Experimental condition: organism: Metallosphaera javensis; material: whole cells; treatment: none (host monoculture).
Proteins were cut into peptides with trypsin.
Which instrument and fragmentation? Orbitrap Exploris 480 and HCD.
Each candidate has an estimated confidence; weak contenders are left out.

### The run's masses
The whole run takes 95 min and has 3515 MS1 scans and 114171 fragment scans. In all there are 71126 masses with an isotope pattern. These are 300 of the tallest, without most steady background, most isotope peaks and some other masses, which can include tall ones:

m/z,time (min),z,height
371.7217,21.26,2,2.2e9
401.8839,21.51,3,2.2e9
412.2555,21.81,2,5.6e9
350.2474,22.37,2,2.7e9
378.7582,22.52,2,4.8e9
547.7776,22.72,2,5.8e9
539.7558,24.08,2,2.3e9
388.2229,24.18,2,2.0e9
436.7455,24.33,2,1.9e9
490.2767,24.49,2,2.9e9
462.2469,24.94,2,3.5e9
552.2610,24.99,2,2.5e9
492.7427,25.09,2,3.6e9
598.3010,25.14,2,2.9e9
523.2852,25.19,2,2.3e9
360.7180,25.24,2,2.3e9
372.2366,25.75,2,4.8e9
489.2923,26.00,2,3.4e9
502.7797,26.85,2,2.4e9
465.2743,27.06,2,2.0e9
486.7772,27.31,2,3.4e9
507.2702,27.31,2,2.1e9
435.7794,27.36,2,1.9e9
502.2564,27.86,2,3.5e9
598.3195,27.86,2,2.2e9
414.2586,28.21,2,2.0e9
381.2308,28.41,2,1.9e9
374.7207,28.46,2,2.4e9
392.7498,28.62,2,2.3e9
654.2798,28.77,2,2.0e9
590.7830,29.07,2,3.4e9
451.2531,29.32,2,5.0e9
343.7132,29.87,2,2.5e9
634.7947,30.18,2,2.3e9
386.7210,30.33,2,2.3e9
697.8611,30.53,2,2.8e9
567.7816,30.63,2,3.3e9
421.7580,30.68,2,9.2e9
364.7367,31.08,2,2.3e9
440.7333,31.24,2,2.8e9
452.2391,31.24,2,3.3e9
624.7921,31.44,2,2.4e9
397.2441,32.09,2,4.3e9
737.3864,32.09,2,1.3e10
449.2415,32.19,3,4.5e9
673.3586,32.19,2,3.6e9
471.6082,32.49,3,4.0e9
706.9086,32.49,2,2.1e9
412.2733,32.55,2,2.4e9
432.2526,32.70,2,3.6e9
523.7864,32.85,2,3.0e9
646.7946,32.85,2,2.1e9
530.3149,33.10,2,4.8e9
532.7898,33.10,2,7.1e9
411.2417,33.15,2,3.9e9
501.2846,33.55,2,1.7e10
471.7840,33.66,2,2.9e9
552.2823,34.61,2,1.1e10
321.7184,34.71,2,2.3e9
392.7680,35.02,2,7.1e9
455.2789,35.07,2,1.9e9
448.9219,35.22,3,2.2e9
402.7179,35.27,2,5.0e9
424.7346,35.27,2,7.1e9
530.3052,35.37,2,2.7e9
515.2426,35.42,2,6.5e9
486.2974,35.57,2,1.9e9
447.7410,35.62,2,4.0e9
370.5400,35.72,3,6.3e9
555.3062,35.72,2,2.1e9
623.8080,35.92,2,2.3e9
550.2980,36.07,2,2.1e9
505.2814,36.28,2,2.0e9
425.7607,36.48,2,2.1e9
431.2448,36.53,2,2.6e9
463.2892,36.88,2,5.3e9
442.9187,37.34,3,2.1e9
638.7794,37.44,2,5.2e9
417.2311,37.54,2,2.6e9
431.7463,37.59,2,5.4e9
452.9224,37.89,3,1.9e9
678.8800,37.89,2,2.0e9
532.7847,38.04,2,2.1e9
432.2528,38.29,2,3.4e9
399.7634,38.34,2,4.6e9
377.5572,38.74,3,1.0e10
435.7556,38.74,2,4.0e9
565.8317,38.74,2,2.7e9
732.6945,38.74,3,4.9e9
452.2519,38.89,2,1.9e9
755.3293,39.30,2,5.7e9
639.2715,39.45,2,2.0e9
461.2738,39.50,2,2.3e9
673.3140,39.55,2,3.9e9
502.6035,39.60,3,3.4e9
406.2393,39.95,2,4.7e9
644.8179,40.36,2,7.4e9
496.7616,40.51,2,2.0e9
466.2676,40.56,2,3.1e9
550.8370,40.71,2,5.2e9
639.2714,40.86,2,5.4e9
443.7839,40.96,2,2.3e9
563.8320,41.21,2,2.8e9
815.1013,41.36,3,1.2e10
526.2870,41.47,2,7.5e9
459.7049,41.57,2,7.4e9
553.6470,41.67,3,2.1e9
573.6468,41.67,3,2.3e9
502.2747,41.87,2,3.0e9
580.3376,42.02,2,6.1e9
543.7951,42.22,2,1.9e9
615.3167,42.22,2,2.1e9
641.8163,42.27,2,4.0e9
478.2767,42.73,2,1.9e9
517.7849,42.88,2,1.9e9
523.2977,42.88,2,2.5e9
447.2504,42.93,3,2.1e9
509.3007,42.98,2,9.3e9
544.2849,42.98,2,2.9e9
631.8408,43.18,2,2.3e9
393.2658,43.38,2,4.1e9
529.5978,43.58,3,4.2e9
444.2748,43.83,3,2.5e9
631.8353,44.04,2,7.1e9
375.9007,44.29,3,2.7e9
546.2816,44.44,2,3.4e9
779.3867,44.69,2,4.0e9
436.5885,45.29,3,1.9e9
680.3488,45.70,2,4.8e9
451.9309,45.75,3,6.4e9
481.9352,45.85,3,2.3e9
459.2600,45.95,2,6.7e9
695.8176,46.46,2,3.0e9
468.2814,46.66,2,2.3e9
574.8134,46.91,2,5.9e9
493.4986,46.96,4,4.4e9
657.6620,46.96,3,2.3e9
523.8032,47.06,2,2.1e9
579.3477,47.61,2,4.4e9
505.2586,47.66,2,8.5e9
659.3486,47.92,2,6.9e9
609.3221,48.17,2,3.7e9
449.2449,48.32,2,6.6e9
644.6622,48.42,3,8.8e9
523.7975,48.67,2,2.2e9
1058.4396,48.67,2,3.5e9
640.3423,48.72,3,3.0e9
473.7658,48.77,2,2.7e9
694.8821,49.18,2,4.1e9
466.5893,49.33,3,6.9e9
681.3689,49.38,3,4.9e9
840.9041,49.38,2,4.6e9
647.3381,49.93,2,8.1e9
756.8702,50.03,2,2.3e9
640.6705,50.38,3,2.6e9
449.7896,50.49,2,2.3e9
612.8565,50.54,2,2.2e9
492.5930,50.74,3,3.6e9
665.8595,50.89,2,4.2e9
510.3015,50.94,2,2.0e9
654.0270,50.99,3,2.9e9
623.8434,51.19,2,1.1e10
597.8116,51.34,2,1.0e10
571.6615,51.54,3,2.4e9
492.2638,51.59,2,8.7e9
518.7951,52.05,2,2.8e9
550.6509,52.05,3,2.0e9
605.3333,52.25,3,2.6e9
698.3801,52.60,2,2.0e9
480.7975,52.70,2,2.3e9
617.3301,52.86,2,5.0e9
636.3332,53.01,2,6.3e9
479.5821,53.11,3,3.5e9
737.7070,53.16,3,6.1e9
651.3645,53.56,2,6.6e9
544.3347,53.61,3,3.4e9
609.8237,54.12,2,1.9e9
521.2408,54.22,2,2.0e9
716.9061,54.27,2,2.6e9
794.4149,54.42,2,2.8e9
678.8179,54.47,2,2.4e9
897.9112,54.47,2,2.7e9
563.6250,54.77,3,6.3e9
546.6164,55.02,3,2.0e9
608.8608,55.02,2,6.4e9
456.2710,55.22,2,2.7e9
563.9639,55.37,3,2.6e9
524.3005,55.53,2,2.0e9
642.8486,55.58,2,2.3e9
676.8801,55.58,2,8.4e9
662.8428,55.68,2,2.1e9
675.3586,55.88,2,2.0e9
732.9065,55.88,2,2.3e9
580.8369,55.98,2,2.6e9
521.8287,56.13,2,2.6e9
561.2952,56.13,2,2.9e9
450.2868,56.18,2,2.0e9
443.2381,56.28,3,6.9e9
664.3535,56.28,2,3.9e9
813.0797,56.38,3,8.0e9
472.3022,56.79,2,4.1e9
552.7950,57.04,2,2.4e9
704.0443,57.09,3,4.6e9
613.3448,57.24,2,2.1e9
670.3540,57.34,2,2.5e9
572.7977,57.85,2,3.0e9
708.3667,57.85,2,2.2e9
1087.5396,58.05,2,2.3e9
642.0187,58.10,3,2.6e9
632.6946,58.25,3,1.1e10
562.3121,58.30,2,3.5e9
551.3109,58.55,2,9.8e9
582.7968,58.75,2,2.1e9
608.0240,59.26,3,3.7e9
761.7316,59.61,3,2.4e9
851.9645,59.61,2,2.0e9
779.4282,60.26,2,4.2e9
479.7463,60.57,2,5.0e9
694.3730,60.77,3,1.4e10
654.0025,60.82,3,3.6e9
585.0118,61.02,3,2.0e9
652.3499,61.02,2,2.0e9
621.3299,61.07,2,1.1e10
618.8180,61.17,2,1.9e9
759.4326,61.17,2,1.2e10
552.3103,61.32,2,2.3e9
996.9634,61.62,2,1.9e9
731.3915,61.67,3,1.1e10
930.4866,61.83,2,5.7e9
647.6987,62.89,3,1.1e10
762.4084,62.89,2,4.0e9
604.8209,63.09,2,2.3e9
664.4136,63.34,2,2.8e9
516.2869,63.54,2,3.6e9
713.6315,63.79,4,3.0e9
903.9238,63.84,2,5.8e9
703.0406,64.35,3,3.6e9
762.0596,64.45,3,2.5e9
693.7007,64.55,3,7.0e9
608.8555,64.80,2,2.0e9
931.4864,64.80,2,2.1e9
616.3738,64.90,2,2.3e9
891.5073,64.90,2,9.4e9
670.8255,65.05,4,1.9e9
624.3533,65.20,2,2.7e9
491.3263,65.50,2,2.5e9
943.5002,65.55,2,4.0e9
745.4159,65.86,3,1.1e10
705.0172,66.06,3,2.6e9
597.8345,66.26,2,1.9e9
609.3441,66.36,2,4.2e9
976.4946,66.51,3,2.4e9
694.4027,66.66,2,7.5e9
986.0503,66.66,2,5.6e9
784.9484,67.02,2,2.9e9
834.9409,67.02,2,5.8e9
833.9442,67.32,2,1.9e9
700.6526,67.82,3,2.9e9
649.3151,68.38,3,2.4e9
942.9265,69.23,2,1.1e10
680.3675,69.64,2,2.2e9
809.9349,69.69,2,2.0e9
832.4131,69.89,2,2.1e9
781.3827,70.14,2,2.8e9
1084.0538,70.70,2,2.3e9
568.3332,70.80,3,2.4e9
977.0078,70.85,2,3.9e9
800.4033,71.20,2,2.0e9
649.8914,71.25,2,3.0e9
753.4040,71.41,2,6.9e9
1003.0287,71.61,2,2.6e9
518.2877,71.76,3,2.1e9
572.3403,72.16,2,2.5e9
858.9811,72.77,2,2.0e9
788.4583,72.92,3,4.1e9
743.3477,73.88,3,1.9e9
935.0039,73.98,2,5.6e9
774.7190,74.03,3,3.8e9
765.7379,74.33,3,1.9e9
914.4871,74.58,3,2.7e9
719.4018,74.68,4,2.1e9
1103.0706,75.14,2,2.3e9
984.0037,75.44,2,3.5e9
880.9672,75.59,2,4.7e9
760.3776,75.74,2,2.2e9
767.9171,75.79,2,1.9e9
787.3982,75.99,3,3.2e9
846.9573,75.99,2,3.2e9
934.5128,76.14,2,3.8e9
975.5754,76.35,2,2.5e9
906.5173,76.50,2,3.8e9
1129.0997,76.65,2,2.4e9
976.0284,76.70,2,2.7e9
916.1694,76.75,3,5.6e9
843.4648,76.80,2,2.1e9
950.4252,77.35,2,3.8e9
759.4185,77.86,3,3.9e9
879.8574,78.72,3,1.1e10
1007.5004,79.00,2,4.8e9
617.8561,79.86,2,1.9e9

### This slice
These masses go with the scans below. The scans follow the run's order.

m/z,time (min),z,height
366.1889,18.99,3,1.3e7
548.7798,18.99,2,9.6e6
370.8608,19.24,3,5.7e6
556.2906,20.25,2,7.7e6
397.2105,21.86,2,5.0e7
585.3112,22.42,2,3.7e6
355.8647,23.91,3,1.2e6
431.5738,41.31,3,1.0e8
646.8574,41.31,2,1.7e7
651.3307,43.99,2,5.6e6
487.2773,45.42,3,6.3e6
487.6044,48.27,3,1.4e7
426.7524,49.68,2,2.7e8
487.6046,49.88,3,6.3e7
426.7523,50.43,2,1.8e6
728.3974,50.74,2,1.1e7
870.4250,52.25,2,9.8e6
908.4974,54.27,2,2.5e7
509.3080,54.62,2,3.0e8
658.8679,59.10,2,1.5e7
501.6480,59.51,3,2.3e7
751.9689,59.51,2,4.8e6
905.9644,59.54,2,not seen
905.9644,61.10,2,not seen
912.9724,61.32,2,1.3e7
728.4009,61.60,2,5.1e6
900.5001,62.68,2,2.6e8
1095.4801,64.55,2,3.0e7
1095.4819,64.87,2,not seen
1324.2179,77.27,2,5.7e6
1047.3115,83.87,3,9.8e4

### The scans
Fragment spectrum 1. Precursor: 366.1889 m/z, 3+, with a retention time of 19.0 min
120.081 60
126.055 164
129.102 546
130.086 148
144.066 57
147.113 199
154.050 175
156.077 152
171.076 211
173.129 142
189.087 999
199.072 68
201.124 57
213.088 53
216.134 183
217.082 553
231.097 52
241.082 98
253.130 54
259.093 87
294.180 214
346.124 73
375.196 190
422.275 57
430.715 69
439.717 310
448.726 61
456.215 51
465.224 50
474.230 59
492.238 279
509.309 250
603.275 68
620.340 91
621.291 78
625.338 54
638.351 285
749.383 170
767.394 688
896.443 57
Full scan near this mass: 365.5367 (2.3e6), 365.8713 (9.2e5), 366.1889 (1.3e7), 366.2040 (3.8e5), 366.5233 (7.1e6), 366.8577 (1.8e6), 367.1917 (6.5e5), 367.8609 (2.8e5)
Call: ISEEESKFK, probability 99%
Peak identities:
- y1, 147.113
- y2, 294.180
- y3, 422.275
- y4, 509.309
- y5, 638.351
- y6, 767.394
- y7, 896.443
- y7^2, 448.726
- y8^2, 492.238
- b2, 201.124
- y1-18, 129.102
- y1-17, 130.086
- y5-18, 620.340
- y6-18, 749.383
- y6-18^2, 375.196
- y7-18^2, 439.717
- a2, 173.129
- SE-28 internal, 189.087
- SE-18 internal, 199.072
- SK internal, 216.134
- SE internal, 217.082
- EE-28 internal, 231.097
- EE-18 internal, 241.082
- EE internal, 259.093
- SEE internal, 346.124
- imm F, 120.081

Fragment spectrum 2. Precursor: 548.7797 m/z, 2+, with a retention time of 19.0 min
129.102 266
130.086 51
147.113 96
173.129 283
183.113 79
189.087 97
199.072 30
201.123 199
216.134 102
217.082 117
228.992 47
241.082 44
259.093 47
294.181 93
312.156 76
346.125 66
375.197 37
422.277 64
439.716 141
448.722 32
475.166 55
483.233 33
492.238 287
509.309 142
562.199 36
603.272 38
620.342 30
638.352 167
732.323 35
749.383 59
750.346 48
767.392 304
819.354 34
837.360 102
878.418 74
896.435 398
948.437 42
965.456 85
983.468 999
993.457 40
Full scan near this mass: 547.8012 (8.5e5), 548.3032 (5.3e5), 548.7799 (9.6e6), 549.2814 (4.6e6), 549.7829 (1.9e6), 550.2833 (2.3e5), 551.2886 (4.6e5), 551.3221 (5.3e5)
Same neutral mass as scan 1, at another charge and at about the same time. Recurring here: that scan's y2, y3, y4, y5, y6, y7, y7^2 and y8^2.
Call: ISEEESKFK, probability 99%
Peak identities:
- y1, 147.113
- y2, 294.181
- y3, 422.277
- y4, 509.309
- y5, 638.352
- y6, 767.392
- y7, 896.435
- y7^2, 448.722
- y8, 983.468
- y8^2, 492.238
- b2, 201.123
- y1-18, 129.102
- y1-17, 130.086
- y5-18, 620.342
- y6-18, 749.383
- y6-18^2, 375.197
- y7-18, 878.418
- y7-18^2, 439.716
- y8-18, 965.456
- y8-18^2, 483.233
- b2-18, 183.113
- b3-18, 312.156
- a2, 173.129
- SE-28 internal, 189.087
- SE-18 internal, 199.072
- SK internal, 216.134
- SE internal, 217.082
- EE-18 internal, 241.082
- EE internal, 259.093
- SEE internal, 346.125
- SEEE internal, 475.166

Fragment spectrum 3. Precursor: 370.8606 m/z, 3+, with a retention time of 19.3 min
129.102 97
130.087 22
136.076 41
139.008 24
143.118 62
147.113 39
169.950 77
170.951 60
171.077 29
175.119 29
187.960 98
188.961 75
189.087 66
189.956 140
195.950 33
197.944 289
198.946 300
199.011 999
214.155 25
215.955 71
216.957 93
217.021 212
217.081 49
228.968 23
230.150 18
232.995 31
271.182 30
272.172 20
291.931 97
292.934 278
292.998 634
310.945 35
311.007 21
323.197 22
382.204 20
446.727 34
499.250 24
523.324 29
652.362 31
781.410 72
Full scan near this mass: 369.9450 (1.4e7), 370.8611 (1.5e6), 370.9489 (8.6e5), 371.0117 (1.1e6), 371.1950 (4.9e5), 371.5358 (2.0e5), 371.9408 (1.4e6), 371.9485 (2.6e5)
Call: ISEEESK[+14.0157]FK, probability 35%; something else, probability 65%
Peak identities:
- y1, 147.113
- y4, 523.324
- y5, 652.362
- y6, 781.410
- y8^2, 499.250
- y1-18, 129.102
- y1-17, 130.087
- y6-18^2, 382.204
- y7-18^2, 446.727

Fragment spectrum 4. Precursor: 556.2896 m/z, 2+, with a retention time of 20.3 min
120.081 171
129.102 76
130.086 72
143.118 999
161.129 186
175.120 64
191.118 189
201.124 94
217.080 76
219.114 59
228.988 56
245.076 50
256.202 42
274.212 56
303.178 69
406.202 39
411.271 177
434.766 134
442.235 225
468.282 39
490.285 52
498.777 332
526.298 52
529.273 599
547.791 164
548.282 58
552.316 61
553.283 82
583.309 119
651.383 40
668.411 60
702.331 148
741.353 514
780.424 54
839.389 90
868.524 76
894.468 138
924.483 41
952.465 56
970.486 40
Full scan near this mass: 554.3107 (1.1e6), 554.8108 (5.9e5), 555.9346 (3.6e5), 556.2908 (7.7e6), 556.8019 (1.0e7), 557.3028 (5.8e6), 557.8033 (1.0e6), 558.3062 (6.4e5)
Call: DIK[+14.0157]PDPEAGR, probability 90%
Peak identities:
- y1, 175.120
- y3, 303.178
- y5, 529.273
- y7, 741.353
- y8^2, 442.235
- y9^2, 498.777
- b4, 468.282
- b5, 583.309
- a2, 201.124

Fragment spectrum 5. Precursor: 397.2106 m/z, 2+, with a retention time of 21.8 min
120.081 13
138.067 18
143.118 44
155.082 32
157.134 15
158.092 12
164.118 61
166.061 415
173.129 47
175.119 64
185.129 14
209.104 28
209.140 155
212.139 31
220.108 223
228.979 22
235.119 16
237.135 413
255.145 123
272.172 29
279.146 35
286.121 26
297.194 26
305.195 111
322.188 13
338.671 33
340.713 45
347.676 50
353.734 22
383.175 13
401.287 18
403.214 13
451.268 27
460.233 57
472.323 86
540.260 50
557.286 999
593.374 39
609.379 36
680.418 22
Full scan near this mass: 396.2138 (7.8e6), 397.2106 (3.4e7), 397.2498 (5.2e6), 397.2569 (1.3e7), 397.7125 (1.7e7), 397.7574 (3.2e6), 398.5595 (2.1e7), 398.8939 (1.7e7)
Call: VHPGMPR, probability 99%
Peak identities:
- y1, 175.119
- y2, 272.172
- y3, 403.214
- y4, 460.233
- y5, 557.286
- y5^2, 279.146
- y6^2, 347.676
- b2, 237.135
- y1-17, 158.092
- y2-17, 255.145
- y5-17, 540.260
- a2, 209.140
- PG internal, 155.082
- HP internal, 235.119
- PGM internal, 286.121
- PGMP internal, 383.175

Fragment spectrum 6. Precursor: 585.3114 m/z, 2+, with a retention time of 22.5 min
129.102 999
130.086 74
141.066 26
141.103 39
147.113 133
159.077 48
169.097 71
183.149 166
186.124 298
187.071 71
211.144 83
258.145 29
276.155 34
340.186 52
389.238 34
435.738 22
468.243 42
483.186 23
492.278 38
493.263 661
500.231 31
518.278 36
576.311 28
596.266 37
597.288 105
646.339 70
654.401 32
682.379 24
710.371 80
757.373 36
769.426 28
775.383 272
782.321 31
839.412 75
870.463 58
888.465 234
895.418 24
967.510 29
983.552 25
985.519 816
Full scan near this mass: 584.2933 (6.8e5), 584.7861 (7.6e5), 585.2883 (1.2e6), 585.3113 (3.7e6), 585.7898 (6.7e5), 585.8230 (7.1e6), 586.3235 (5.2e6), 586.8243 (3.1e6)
Call: GELTDHELKK, probability 90%
Peak identities:
- y1, 147.113
- y5, 654.401
- y6, 769.426
- y7, 870.463
- y7^2, 435.738
- y8, 983.552
- y8^2, 492.278
- b2, 187.071
- b7, 782.321
- b8, 895.418
- y1-18, 129.102
- y1-17, 130.086
- a2, 159.077
- parent-18^2, 576.311

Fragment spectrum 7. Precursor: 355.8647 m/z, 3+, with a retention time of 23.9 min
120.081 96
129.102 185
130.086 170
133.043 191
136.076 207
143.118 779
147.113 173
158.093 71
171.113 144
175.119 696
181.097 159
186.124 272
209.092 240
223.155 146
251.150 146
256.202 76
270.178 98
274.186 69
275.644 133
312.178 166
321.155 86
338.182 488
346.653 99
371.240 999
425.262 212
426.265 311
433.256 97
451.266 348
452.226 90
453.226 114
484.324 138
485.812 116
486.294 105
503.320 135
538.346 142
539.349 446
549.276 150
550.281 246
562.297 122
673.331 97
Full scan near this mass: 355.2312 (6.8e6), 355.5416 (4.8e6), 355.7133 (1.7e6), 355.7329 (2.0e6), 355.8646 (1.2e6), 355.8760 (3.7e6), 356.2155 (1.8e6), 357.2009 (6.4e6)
Call: unidentified

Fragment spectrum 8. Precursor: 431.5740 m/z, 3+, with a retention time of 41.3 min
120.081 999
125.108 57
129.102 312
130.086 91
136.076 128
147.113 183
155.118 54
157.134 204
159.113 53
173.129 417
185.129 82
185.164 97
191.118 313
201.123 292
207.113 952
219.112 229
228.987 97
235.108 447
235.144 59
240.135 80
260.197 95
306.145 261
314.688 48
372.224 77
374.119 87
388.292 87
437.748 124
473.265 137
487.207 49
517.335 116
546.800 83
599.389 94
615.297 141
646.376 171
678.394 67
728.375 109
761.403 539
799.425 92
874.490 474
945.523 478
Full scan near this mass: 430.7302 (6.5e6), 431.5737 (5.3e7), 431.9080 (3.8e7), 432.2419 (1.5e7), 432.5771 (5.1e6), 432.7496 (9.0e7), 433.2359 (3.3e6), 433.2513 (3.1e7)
Call: LSFALDEEKIK, probability 99%
Peak identities:
- y1, 147.113
- y2, 260.197
- y3, 388.292
- y4, 517.335
- y5, 646.376
- y6, 761.403
- y7, 874.490
- y7^2, 437.748
- y8, 945.523
- y8^2, 473.265
- y9^2, 546.800
- b2, 201.123
- y1-18, 129.102
- y1-17, 130.086
- y5-18^2, 314.688
- a2, 173.129
- AL-28 internal, 157.134
- AL internal, 185.129
- FA-28 internal, 191.118
- SF-28 internal, 207.113
- FA internal, 219.112
- SF internal, 235.108
- SFA internal, 306.145
- DEE internal, 374.119
- LDEE internal, 487.207
- imm F, 120.081

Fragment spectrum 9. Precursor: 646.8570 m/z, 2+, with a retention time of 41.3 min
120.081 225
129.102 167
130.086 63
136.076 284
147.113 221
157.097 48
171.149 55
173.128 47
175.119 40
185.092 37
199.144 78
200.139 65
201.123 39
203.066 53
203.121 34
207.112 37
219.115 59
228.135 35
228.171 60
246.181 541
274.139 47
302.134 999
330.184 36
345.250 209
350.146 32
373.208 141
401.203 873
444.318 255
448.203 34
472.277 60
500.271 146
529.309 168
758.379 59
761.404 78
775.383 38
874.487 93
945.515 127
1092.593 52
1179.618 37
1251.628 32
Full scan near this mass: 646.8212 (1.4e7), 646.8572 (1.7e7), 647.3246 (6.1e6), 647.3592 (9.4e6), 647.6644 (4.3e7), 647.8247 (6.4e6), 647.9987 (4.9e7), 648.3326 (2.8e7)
The same neutral mass as scan 8, in a different charge state and at about the same time. Recurring here: scan 8's b2, y1, y6 and y7.
Call: LSFALDEEKIK, probability 99%
Peak identities:
- y1, 147.113
- y6, 761.404
- y7, 874.487
- y9, 1092.593
- y10, 1179.618
- b2, 201.123
- y1-18, 129.102
- y1-17, 130.086
- b3-18, 330.184
- b7-18, 758.379
- a2, 173.128
- imm F, 120.081

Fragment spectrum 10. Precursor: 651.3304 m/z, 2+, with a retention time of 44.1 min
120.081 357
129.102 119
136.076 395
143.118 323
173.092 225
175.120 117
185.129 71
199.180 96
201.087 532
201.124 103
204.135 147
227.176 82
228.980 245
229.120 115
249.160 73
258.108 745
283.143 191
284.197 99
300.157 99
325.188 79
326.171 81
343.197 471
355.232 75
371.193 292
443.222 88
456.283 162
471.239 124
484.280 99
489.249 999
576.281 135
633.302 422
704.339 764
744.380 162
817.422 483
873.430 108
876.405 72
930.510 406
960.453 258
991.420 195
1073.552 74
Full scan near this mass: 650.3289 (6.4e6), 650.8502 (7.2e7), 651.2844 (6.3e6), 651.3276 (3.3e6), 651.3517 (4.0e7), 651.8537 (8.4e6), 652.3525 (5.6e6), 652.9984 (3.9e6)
Call: LDLSESTIHMR, probability 85%; something else, probability 15%
Peak identities:
- y1, 175.120
- y3, 443.222
- y6, 744.380
- y7, 873.430
- y8, 960.453
- y9, 1073.552
- b2, 229.120
- a2, 201.124

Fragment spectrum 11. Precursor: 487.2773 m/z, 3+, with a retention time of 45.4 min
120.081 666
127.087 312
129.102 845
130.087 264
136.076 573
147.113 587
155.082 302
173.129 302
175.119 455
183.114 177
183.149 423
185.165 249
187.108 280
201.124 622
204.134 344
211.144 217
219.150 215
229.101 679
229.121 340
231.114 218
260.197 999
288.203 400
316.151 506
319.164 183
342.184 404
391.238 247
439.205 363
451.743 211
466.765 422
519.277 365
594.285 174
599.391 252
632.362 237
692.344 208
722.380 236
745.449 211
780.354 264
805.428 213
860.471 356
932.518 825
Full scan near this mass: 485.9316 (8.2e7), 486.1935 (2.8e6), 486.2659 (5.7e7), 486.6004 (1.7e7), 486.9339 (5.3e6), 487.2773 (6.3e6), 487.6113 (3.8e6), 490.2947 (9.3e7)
Call: LSDIVPLKFENGK, probability 99%
Peak identities:
- y1, 147.113
- y2, 204.134
- y5, 594.285
- y6, 722.380
- y8, 932.518
- y8^2, 466.765
- b2, 201.124
- b3, 316.151
- y1-18, 129.102
- y1-17, 130.087
- y2-17, 187.108
- b2-18, 183.114
- a2, 173.129
- imm F, 120.081

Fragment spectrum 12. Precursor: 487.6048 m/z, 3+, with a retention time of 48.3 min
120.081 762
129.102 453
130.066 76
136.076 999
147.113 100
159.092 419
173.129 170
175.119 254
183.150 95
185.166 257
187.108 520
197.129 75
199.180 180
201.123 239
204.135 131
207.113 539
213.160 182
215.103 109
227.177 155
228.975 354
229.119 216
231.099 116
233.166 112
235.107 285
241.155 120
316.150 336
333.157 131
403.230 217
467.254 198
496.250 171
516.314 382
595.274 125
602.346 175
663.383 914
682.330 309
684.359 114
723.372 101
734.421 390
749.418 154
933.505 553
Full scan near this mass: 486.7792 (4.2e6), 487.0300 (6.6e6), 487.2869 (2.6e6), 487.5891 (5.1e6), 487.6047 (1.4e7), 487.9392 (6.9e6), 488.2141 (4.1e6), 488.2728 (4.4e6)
Relative to scan 11, the neutral mass is about 0.98 Da heavier. Recurring here: that scan's b2, b3, y1 and y2. Shifted by that mass, divided by the ion's charge: scan 11's y5 to 595.274, y6 to 723.372, y8 to 933.505, y8^2 to 467.254.
Call: LSDIVPLKFEN[+0.9840]GK, probability 95%
Peak identities:
- y1, 147.113
- y2, 204.135
- y5, 595.274
- y6, 723.372
- y8, 933.505
- y8^2, 467.254
- b2, 201.123
- b3, 316.150
- y1-18, 129.102
- y2-17, 187.108
- a2, 173.129
- imm F, 120.081

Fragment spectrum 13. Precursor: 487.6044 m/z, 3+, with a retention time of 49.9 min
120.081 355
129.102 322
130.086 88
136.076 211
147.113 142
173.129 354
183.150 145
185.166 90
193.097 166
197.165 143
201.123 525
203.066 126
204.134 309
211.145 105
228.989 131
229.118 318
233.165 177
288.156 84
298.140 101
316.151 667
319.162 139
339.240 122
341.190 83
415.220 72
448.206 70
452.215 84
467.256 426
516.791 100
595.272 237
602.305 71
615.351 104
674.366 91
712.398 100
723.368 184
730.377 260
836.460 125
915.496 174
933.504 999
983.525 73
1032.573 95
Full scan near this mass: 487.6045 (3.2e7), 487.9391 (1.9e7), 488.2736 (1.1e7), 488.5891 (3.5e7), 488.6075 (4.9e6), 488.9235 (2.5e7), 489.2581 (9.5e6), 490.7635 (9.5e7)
Same precursor as scan 12, but 2 min later. Recurring here: that scan's b2, b3, y1, y2, y5, y6, y8 and y8^2.
Call: LSDIVPLKFEN[+0.9840]GK, probability 99%
Peak identities:
- y1, 147.113
- y2, 204.134
- y3, 319.162
- y4, 448.206
- y5, 595.272
- y5^2, 298.140
- y6, 723.368
- y7, 836.460
- y8, 933.504
- y8^2, 467.256
- y9, 1032.573
- y9^2, 516.791
- y12^2, 674.366
- b2, 201.123
- b3, 316.151
- y1-18, 129.102
- y1-17, 130.086
- y8-18, 915.496
- a2, 173.129
- a3, 288.156
- PL-28 internal, 183.150
- SD internal, 203.066
- PL internal, 211.145
- DI internal, 229.118
- PLK internal, 339.240
- SDIV internal, 415.220
- PLKFE internal, 615.351
- PLKFEN[+0.9840] internal, 730.377
- imm F, 120.081

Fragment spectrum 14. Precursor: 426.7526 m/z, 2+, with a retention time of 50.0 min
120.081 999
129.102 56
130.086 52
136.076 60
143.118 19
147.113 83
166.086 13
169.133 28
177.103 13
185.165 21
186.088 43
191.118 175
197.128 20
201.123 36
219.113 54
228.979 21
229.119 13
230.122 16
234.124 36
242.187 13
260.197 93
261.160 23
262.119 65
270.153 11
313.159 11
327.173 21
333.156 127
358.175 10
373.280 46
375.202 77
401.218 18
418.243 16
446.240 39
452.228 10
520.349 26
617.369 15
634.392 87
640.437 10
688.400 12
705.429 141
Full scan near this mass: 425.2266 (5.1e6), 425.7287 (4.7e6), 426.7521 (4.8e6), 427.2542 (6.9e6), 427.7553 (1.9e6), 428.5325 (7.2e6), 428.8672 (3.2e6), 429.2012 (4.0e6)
Call: FANFLLK, probability 99%
Peak identities:
- y1, 147.113
- y2, 260.197
- y3, 373.280
- y4, 520.349
- y5, 634.392
- y6, 705.429
- b2, 219.113
- b3, 333.156
- y1-18, 129.102
- y1-17, 130.086
- y2-18, 242.187
- y5-17, 617.369
- y6-17, 688.400
- a2, 191.118
- parent-17^2, 418.243
- AN internal, 186.088
- NF-28 internal, 234.124
- FL internal, 261.160
- NF internal, 262.119
- NFL internal, 375.202
- ANFL internal, 446.240
- imm F, 120.081

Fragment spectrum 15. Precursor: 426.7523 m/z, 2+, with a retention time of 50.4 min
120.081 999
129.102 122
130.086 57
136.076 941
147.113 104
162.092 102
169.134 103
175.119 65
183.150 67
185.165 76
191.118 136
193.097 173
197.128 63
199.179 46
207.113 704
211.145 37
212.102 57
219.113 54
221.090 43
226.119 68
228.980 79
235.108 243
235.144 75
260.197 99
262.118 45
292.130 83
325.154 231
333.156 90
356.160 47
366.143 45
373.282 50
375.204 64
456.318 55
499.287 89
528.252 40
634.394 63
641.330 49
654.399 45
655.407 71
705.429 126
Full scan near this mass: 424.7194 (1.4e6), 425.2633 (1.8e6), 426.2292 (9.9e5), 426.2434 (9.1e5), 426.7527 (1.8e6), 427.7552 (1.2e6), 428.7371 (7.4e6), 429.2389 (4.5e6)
The same precursor as scan 14 and at about the same time. The peaks in common include scan 14's b2, b3, y1, y2, y3, y5 and y6.
Call: FANFLLK, probability 99%
Peak identities:
- y1, 147.113
- y2, 260.197
- y3, 373.282
- y5, 634.394
- y6, 705.429
- b2, 219.113
- b3, 333.156
- y1-18, 129.102
- y1-17, 130.086
- a2, 191.118
- NFL internal, 375.204
- imm F, 120.081

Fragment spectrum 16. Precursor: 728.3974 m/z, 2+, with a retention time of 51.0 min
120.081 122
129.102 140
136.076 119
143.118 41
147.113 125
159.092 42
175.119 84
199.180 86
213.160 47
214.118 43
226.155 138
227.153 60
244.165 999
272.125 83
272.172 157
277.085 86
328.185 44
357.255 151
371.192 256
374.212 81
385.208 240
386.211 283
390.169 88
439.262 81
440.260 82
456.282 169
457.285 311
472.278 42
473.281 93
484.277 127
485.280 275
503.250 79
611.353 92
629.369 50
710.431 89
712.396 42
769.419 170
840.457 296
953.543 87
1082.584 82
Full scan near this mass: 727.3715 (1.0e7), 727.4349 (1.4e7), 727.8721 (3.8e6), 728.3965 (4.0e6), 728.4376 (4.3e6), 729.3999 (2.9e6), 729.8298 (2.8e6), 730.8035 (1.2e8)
Call: LIM[+15.9949]EIAGTPLEPR, probability 99%
Peak identities:
- y1, 175.119
- y2, 272.172
- y5, 611.353
- y6, 712.396
- y7, 769.419
- y7^2, 385.208
- y8, 840.457
- y9, 953.543
- y10, 1082.584
- b3, 374.212
- b4, 503.250
- a2, 199.180
- EIAG internal, 371.192
- IM[+15.9949]E internal, 390.169

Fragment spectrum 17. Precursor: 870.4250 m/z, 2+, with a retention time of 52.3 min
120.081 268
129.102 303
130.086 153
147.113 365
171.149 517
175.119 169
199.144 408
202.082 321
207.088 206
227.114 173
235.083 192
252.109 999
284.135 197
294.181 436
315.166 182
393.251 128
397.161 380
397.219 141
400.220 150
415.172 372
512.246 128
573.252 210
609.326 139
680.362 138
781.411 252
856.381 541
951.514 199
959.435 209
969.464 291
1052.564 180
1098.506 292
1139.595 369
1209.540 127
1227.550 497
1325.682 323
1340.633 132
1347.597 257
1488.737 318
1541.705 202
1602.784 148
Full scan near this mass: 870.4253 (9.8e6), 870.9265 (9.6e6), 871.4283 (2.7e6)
Call: VVSNIEEISEQDLGHA, probability 99%
Peak identities:
- y2, 227.114
- y3, 284.135
- y4, 397.219
- y5, 512.246
- y8, 856.381
- y9, 969.464
- y10, 1098.506
- y11, 1227.550
- y12, 1340.633
- y14, 1541.705
- b2, 199.144
- b4, 400.220
- y11-18, 1209.540
- a2, 171.149
- SNI internal, 315.166

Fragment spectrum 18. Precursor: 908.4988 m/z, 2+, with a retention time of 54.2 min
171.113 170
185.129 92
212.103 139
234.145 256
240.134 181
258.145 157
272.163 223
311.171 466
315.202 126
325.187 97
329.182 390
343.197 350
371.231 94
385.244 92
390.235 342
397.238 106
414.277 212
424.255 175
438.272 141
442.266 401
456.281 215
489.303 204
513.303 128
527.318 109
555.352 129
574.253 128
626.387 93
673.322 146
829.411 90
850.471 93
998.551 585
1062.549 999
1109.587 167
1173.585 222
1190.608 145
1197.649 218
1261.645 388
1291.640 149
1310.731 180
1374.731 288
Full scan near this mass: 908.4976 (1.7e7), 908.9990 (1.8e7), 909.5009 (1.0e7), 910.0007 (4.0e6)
Call: VASAILAQPDM[+15.9949]TLVGVSK, probability 99%
Peak identities:
- y2, 234.145
- y4, 390.235
- y5, 489.303
- y8, 850.471
- y10, 1062.549
- y11, 1190.608
- y12, 1261.645
- y13, 1374.731
- b2, 171.113
- b3, 258.145
- b4, 329.182
- b5, 442.266
- b6, 555.352
- b7, 626.387
- y3-18, 315.202
- y10-64, 998.551
- y11-17, 1173.585
- y12-64, 1197.649
- y13-64, 1310.731
- b3-18, 240.134
- b4-18, 311.171
- b5-18, 424.255
- AI internal, 185.129
- ASAI internal, 343.197
- TLVG internal, 371.231
- SAIL internal, 385.244
- PDM[+15.9949]TL internal, 574.253
- PDM[+15.9949]TLV internal, 673.322

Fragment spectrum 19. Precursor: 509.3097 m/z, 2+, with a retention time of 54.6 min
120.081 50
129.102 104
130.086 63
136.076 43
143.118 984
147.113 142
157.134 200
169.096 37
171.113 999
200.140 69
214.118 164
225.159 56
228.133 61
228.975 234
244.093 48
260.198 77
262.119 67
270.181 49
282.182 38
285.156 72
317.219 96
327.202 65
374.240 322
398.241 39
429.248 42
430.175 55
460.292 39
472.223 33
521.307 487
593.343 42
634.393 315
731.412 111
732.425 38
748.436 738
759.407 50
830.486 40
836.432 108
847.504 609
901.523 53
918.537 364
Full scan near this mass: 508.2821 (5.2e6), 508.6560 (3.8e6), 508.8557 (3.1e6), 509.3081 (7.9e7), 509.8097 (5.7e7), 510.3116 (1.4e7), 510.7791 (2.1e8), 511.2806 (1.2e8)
Call: VAVNLFGGLK, probability 99%
Peak identities:
- y1, 147.113
- y2, 260.198
- y3, 317.219
- y4, 374.240
- y5, 521.307
- y6, 634.393
- y7, 748.436
- y8, 847.504
- y9, 918.537
- b2, 171.113
- b3, 270.181
- y1-18, 129.102
- y1-17, 130.086
- y7-17, 731.412
- y9-17, 901.523
- a2, 143.118
- NL-28 internal, 200.140
- VN internal, 214.118
- NL internal, 228.133
- FGG internal, 262.119
- AVN internal, 285.156
- VNL internal, 327.202
- AVNL internal, 398.241
- imm F, 120.081

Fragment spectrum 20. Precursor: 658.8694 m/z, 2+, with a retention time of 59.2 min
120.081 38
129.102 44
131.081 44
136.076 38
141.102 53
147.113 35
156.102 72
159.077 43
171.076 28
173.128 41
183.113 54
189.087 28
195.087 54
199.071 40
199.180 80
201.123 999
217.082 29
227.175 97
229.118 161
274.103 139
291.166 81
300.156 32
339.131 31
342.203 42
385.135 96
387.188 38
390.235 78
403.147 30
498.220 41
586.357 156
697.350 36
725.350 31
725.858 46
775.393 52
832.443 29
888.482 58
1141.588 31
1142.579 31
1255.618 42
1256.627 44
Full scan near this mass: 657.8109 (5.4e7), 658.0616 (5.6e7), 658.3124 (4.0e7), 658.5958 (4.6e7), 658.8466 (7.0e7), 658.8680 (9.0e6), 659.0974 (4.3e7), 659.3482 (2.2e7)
Call: unknown

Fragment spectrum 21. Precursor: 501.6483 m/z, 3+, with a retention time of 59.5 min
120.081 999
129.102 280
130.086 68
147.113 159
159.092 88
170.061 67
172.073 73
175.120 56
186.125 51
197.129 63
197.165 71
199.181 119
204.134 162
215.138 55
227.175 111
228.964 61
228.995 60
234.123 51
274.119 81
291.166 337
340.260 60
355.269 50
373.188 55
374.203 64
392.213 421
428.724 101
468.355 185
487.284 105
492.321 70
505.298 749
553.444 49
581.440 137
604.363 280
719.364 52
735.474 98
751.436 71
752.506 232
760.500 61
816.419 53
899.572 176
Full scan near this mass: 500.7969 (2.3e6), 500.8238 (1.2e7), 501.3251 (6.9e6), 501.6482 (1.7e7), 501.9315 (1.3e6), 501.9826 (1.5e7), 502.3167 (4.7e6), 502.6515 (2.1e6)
Call: KLLLIGNFVLTSGK, probability 99%
Peak identities:
- y1, 147.113
- y2, 204.134
- y3, 291.166
- y4, 392.213
- y5, 505.298
- y6, 604.363
- y7, 751.436
- b3, 355.269
- b4, 468.355
- b5, 581.440
- b7, 752.506
- b8, 899.572
- y1-18, 129.102
- y1-17, 130.086
- y2-18, 186.125
- y4-18, 374.203
- y5-18, 487.284
- b7-17, 735.474
- a5, 553.444
- GN internal, 172.073
- LT-18 internal, 197.129
- LL-28 internal, 199.181
- LT internal, 215.138
- LL internal, 227.175
- LLL internal, 340.260
- imm F, 120.081

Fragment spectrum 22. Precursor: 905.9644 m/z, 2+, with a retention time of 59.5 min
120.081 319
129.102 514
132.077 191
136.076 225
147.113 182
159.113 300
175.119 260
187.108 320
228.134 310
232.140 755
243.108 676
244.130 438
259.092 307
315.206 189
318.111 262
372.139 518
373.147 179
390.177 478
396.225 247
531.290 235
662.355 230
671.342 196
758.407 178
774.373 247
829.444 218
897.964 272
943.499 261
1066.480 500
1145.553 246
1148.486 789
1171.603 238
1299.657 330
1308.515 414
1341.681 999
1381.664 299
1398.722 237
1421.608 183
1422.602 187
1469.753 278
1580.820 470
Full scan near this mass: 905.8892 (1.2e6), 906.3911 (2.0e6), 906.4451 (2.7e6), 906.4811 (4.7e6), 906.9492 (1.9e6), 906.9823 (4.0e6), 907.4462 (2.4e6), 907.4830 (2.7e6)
Call: VSSSPWIVSSATLDYAK, probability 60%; something else, probability 40%
Peak identities:
- y1, 147.113
- b2, 187.108
- b9, 943.499
- y1-18, 129.102
- a2, 159.113
- imm Y, 136.076
Probably mixed in: NQFLC[+57.0215]PGSYMMSYGR/2 at m/z 905.89, with y1 175.119, y2 232.140, b2 243.108, b3 390.177, y10 1148.486, y11 1308.515, y12 1421.608

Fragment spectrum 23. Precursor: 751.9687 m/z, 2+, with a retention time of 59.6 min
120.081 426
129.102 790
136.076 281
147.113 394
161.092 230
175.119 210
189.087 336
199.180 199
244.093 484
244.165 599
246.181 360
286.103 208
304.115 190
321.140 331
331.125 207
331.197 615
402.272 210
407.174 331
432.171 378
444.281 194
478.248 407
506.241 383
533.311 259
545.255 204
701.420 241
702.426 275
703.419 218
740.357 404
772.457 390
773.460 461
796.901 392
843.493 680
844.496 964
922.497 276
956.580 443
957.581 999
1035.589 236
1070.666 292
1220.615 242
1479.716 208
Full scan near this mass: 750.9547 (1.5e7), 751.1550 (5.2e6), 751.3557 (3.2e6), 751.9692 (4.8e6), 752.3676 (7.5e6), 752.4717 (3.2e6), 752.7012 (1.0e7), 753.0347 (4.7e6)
Call: KLLLIGNFVLTSGK, probability 60%; something else, probability 40%
Peak identities:
- y1, 147.113
- y9, 922.497
- y10, 1035.589
- y1-18, 129.102
- imm F, 120.081

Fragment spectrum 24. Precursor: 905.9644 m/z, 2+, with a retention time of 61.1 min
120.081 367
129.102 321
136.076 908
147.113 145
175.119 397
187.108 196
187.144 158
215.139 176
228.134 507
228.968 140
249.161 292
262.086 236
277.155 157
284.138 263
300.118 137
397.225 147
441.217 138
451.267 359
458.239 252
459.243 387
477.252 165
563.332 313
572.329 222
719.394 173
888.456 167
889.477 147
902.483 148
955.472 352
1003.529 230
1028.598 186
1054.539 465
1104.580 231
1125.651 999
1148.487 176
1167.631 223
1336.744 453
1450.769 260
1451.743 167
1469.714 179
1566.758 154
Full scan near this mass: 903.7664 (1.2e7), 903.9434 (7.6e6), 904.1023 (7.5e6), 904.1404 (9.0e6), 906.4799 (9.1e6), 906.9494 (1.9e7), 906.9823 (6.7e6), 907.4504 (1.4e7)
Call: VSSSPWIVSSATLDYAK, probability 90%
Peak identities:
- y1, 147.113
- y9, 955.472
- y10, 1054.539
- y11, 1167.631
- y13, 1450.769
- b2, 187.108
- y1-18, 129.102
- PWI internal, 397.225
- imm Y, 136.076

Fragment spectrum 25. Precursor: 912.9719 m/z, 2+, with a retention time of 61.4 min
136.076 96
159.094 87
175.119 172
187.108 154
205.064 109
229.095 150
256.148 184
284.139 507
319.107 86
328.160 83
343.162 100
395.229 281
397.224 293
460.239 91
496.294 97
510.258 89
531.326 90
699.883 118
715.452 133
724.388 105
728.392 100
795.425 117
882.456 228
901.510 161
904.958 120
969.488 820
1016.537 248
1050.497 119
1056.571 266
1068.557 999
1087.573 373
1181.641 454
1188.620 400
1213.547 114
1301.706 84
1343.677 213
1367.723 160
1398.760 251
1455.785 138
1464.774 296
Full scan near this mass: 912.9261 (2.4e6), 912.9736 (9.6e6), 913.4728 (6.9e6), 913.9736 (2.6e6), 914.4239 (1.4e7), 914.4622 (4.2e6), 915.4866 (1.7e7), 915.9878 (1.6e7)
Call: unassigned

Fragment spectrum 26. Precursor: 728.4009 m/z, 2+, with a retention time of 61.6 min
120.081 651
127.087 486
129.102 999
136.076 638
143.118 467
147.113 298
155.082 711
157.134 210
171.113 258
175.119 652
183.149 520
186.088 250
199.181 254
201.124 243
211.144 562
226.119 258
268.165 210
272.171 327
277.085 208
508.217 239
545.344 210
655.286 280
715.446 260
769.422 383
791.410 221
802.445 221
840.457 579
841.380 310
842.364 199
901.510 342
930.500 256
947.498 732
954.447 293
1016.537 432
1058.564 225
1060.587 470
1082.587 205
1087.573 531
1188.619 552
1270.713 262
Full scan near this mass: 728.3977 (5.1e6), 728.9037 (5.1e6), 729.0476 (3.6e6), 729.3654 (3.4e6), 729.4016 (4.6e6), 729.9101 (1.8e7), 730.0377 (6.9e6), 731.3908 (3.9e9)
The same precursor as scan 16, but 11 min later. Recurring here: scan 16's y1, y2, y7, y8 and y10.
Call: LIM[+15.9949]EIAGTPLEPR, probability 90%
Peak identities:
- y1, 175.119
- y2, 272.171
- y7, 769.422
- y8, 840.457
- y10, 1082.587
- a2, 199.181

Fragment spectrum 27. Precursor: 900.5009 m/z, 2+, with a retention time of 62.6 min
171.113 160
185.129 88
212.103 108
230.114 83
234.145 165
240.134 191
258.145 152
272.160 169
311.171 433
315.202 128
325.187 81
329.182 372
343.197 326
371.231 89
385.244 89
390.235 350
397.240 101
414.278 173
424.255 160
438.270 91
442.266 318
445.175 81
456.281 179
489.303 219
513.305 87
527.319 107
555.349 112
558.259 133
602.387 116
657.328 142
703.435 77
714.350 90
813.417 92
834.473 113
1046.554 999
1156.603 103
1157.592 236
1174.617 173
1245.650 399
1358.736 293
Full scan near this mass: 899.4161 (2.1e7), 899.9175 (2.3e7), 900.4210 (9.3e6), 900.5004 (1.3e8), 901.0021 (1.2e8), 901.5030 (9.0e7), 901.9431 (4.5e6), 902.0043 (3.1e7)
Against scan 18, the neutral mass is about 16.00 Da lighter. The peaks in common include scan 18's b2, b3, b4, b5, b6, y2, y4 and y5. Moved by the same mass: scan 18's y8 to 834.473, y10 to 1046.554, y11 to 1174.617, y12 to 1245.650, y13 to 1358.736.
Call: VASAILAQPDMTLVGVSK, probability 99%
Peak identities:
- y2, 234.145
- y4, 390.235
- y5, 489.303
- y6, 602.387
- y7, 703.435
- y8, 834.473
- y10, 1046.554
- y11, 1174.617
- y12, 1245.650
- y13, 1358.736
- b2, 171.113
- b3, 258.145
- b4, 329.182
- b5, 442.266
- b6, 555.349
- y3-18, 315.202
- y11-18, 1156.603
- y11-17, 1157.592
- b3-18, 240.134
- b4-18, 311.171
- b5-18, 424.255
- AI internal, 185.129
- ASA-18 internal, 212.103
- ASA internal, 230.114
- SAI internal, 272.160
- ASAI internal, 343.197
- TLVG internal, 371.231
- SAIL internal, 385.244
- PDMT internal, 445.175
- PDMTL internal, 558.259
- PDMTLV internal, 657.328

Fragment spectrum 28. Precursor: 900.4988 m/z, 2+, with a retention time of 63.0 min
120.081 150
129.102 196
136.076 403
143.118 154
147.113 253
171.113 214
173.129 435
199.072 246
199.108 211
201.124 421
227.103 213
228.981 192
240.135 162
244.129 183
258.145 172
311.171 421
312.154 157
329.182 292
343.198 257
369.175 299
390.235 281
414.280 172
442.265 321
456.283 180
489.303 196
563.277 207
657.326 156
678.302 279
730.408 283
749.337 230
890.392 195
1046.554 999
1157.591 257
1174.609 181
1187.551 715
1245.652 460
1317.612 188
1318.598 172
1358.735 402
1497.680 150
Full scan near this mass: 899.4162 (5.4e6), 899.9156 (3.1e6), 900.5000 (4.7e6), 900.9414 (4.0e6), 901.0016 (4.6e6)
Same precursor as scan 27 and at about the same time. The peaks in common include scan 27's b4, b5, y4, y5, y10, y11, y12 and y13.
Call: VASAILAQPDMTLVGVSK, probability 99%
Peak identities:
- y1, 147.113
- y4, 390.235
- y5, 489.303
- y10, 1046.554
- y11, 1174.609
- y12, 1245.652
- y13, 1358.735
- b2, 171.113
- b3, 258.145
- b4, 329.182
- b5, 442.265
- y1-18, 129.102
- y11-17, 1157.591
- b3-18, 240.135
- b4-18, 311.171
- a2, 143.118
- GVS internal, 244.129
- ASAI internal, 343.198
- PDMTLV internal, 657.326

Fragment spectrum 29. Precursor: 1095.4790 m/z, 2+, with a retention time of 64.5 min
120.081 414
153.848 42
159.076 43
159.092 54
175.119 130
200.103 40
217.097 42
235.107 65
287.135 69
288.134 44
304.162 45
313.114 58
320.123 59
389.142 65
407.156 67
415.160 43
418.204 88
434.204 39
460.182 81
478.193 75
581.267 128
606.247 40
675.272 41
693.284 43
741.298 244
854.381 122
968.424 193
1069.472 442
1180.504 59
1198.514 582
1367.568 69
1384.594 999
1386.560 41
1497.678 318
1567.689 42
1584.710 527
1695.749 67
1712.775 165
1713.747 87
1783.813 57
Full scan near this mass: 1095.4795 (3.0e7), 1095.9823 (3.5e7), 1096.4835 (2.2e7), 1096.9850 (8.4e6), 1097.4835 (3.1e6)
Call: GDFSAQSLWETNLC[+57.0215]YNER, probability 99%
Peak identities:
- y1, 175.119
- y2, 304.162
- y3, 418.204
- y4, 581.267
- y5, 741.298
- y6, 854.381
- y7, 968.424
- y8, 1069.472
- y9, 1198.514
- y10, 1384.594
- y11, 1497.678
- y12, 1584.710
- y13, 1712.775
- y14, 1783.813
- b3, 320.123
- b4, 407.156
- b5, 478.193
- b6, 606.247
- b7, 693.284
- y2-17, 287.135
- y9-18, 1180.504
- y10-17, 1367.568
- y12-17, 1567.689
- y13-17, 1695.749
- b4-18, 389.142
- b5-18, 460.182
- b7-18, 675.272
- SA internal, 159.076
- AQ internal, 200.103
- FS-18 internal, 217.097
- FS internal, 235.107
- FSAQ internal, 434.204
- imm F, 120.081
- imm W, 159.092

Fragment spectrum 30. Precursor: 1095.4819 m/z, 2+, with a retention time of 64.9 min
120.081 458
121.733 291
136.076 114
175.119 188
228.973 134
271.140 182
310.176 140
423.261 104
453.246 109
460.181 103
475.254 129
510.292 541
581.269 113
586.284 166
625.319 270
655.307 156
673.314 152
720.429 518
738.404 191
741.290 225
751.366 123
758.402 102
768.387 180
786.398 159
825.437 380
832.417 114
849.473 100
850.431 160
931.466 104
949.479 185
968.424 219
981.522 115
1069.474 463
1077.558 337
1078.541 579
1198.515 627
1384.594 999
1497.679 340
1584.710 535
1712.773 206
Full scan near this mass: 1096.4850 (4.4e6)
The same precursor as scan 29 and at about the same time. The peaks in common include that scan's y4, y7, y8, y9, y10, y11, y12 and y13.
Call: GDFSAQSLWETNLC[+57.0215]YNER, probability 99%
Peak identities:
- y1, 175.119
- y4, 581.269
- y7, 968.424
- y8, 1069.474
- y9, 1198.515
- y10, 1384.594
- y11, 1497.679
- y12, 1584.710
- y13, 1712.773
- b5-18, 460.181
- imm F, 120.081
- imm Y, 136.076

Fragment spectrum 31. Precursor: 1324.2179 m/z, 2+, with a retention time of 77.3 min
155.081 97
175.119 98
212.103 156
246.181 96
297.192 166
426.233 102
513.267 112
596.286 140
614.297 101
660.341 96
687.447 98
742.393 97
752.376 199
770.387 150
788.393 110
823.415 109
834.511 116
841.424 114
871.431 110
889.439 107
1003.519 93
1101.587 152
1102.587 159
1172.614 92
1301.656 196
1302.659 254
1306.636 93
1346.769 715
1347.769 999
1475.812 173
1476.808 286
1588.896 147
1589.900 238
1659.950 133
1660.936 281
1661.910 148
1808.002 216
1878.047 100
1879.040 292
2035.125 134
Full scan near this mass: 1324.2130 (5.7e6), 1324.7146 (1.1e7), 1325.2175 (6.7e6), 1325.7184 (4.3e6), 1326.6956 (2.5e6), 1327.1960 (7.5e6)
Call: GPGLTGMGVAFALEPGSSLAFQTLVVK, probability 99%
Peak identities:
- y2, 246.181
- y6, 687.447
- y7, 834.511
- y13, 1346.769
- y14, 1475.812
- y15, 1588.896
- y18, 1878.047
- b2, 155.081
- b3, 212.103
- b5, 426.233
- b7, 614.297
- b9, 770.387
- b10, 841.424
- b13, 1172.614
- b14, 1301.656
- y22-18^2, 1102.587
- b7-18, 596.286
- b9-18, 752.376
- b10-18, 823.415
- a9, 742.393
- PGSSLA internal, 513.267
- b14 M+1, 1302.659
- y13 M+1, 1347.769
- y14 M+1, 1476.808
- y15 M+1, 1589.900

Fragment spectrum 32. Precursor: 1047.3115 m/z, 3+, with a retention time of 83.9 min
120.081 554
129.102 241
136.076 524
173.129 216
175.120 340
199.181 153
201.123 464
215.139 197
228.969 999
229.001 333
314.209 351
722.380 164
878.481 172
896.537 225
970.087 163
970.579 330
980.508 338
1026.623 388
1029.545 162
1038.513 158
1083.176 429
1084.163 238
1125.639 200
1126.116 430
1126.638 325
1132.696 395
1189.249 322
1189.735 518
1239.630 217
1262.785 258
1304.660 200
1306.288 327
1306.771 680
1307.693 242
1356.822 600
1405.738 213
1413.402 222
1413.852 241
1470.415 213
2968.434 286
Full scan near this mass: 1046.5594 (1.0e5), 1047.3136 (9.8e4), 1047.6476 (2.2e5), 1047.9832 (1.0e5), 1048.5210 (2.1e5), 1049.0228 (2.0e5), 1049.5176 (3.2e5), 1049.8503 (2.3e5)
Call: SLILTSFLVLIFVLAIGGLSALRATPIPSR via the M+1 peak, probability 90%
Peak identities:
- y1, 175.120
- y18^2, 896.537
- y19^2, 970.087
- y20^2, 1026.623
- y21^2, 1083.176
- y22^2, 1132.696
- y23^2, 1189.249
- y24^2, 1262.785
- y25^2, 1306.288
- y26^2, 1356.822
- b2, 201.123
- b3, 314.209
- a2, 173.129
- imm F, 120.081

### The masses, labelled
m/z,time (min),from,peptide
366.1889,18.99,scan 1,ISEEESKFK
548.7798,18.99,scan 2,ISEEESKFK
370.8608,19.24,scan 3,ISEEESK[+14.0157]FK (only a guess)
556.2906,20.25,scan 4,DIK[+14.0157]PDPEAGR
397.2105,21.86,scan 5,VHPGMPR
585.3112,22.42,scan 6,GELTDHELKK
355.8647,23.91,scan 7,unassigned
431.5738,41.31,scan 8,LSFALDEEKIK
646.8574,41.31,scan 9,LSFALDEEKIK
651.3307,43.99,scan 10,LDLSESTIHMR
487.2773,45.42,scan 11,LSDIVPLKFENGK
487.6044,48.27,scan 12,LSDIVPLKFEN[+0.9840]GK
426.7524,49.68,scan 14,FANFLLK
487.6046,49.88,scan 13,LSDIVPLKFEN[+0.9840]GK
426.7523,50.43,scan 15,FANFLLK
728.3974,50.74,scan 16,LIM[+15.9949]EIAGTPLEPR
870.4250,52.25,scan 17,VVSNIEEISEQDLGHA
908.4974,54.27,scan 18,VASAILAQPDM[+15.9949]TLVGVSK
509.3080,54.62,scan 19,VAVNLFGGLK
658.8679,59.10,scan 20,unassigned
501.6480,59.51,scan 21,KLLLIGNFVLTSGK
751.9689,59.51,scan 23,KLLLIGNFVLTSGK (uncertain)
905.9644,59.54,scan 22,VSSSPWIVSSATLDYAK (uncertain)
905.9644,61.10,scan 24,VSSSPWIVSSATLDYAK
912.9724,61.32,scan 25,unassigned
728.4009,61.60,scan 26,LIM[+15.9949]EIAGTPLEPR
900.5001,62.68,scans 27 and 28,VASAILAQPDMTLVGVSK
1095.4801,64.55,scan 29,GDFSAQSLWETNLC[+57.0215]YNER
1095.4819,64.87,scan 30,GDFSAQSLWETNLC[+57.0215]YNER
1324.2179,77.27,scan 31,GPGLTGMGVAFALEPGSSLAFQTLVVK
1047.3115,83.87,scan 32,SLILTSFLVLIFVLAIGGLSALRATPIPSR via the M+1 peak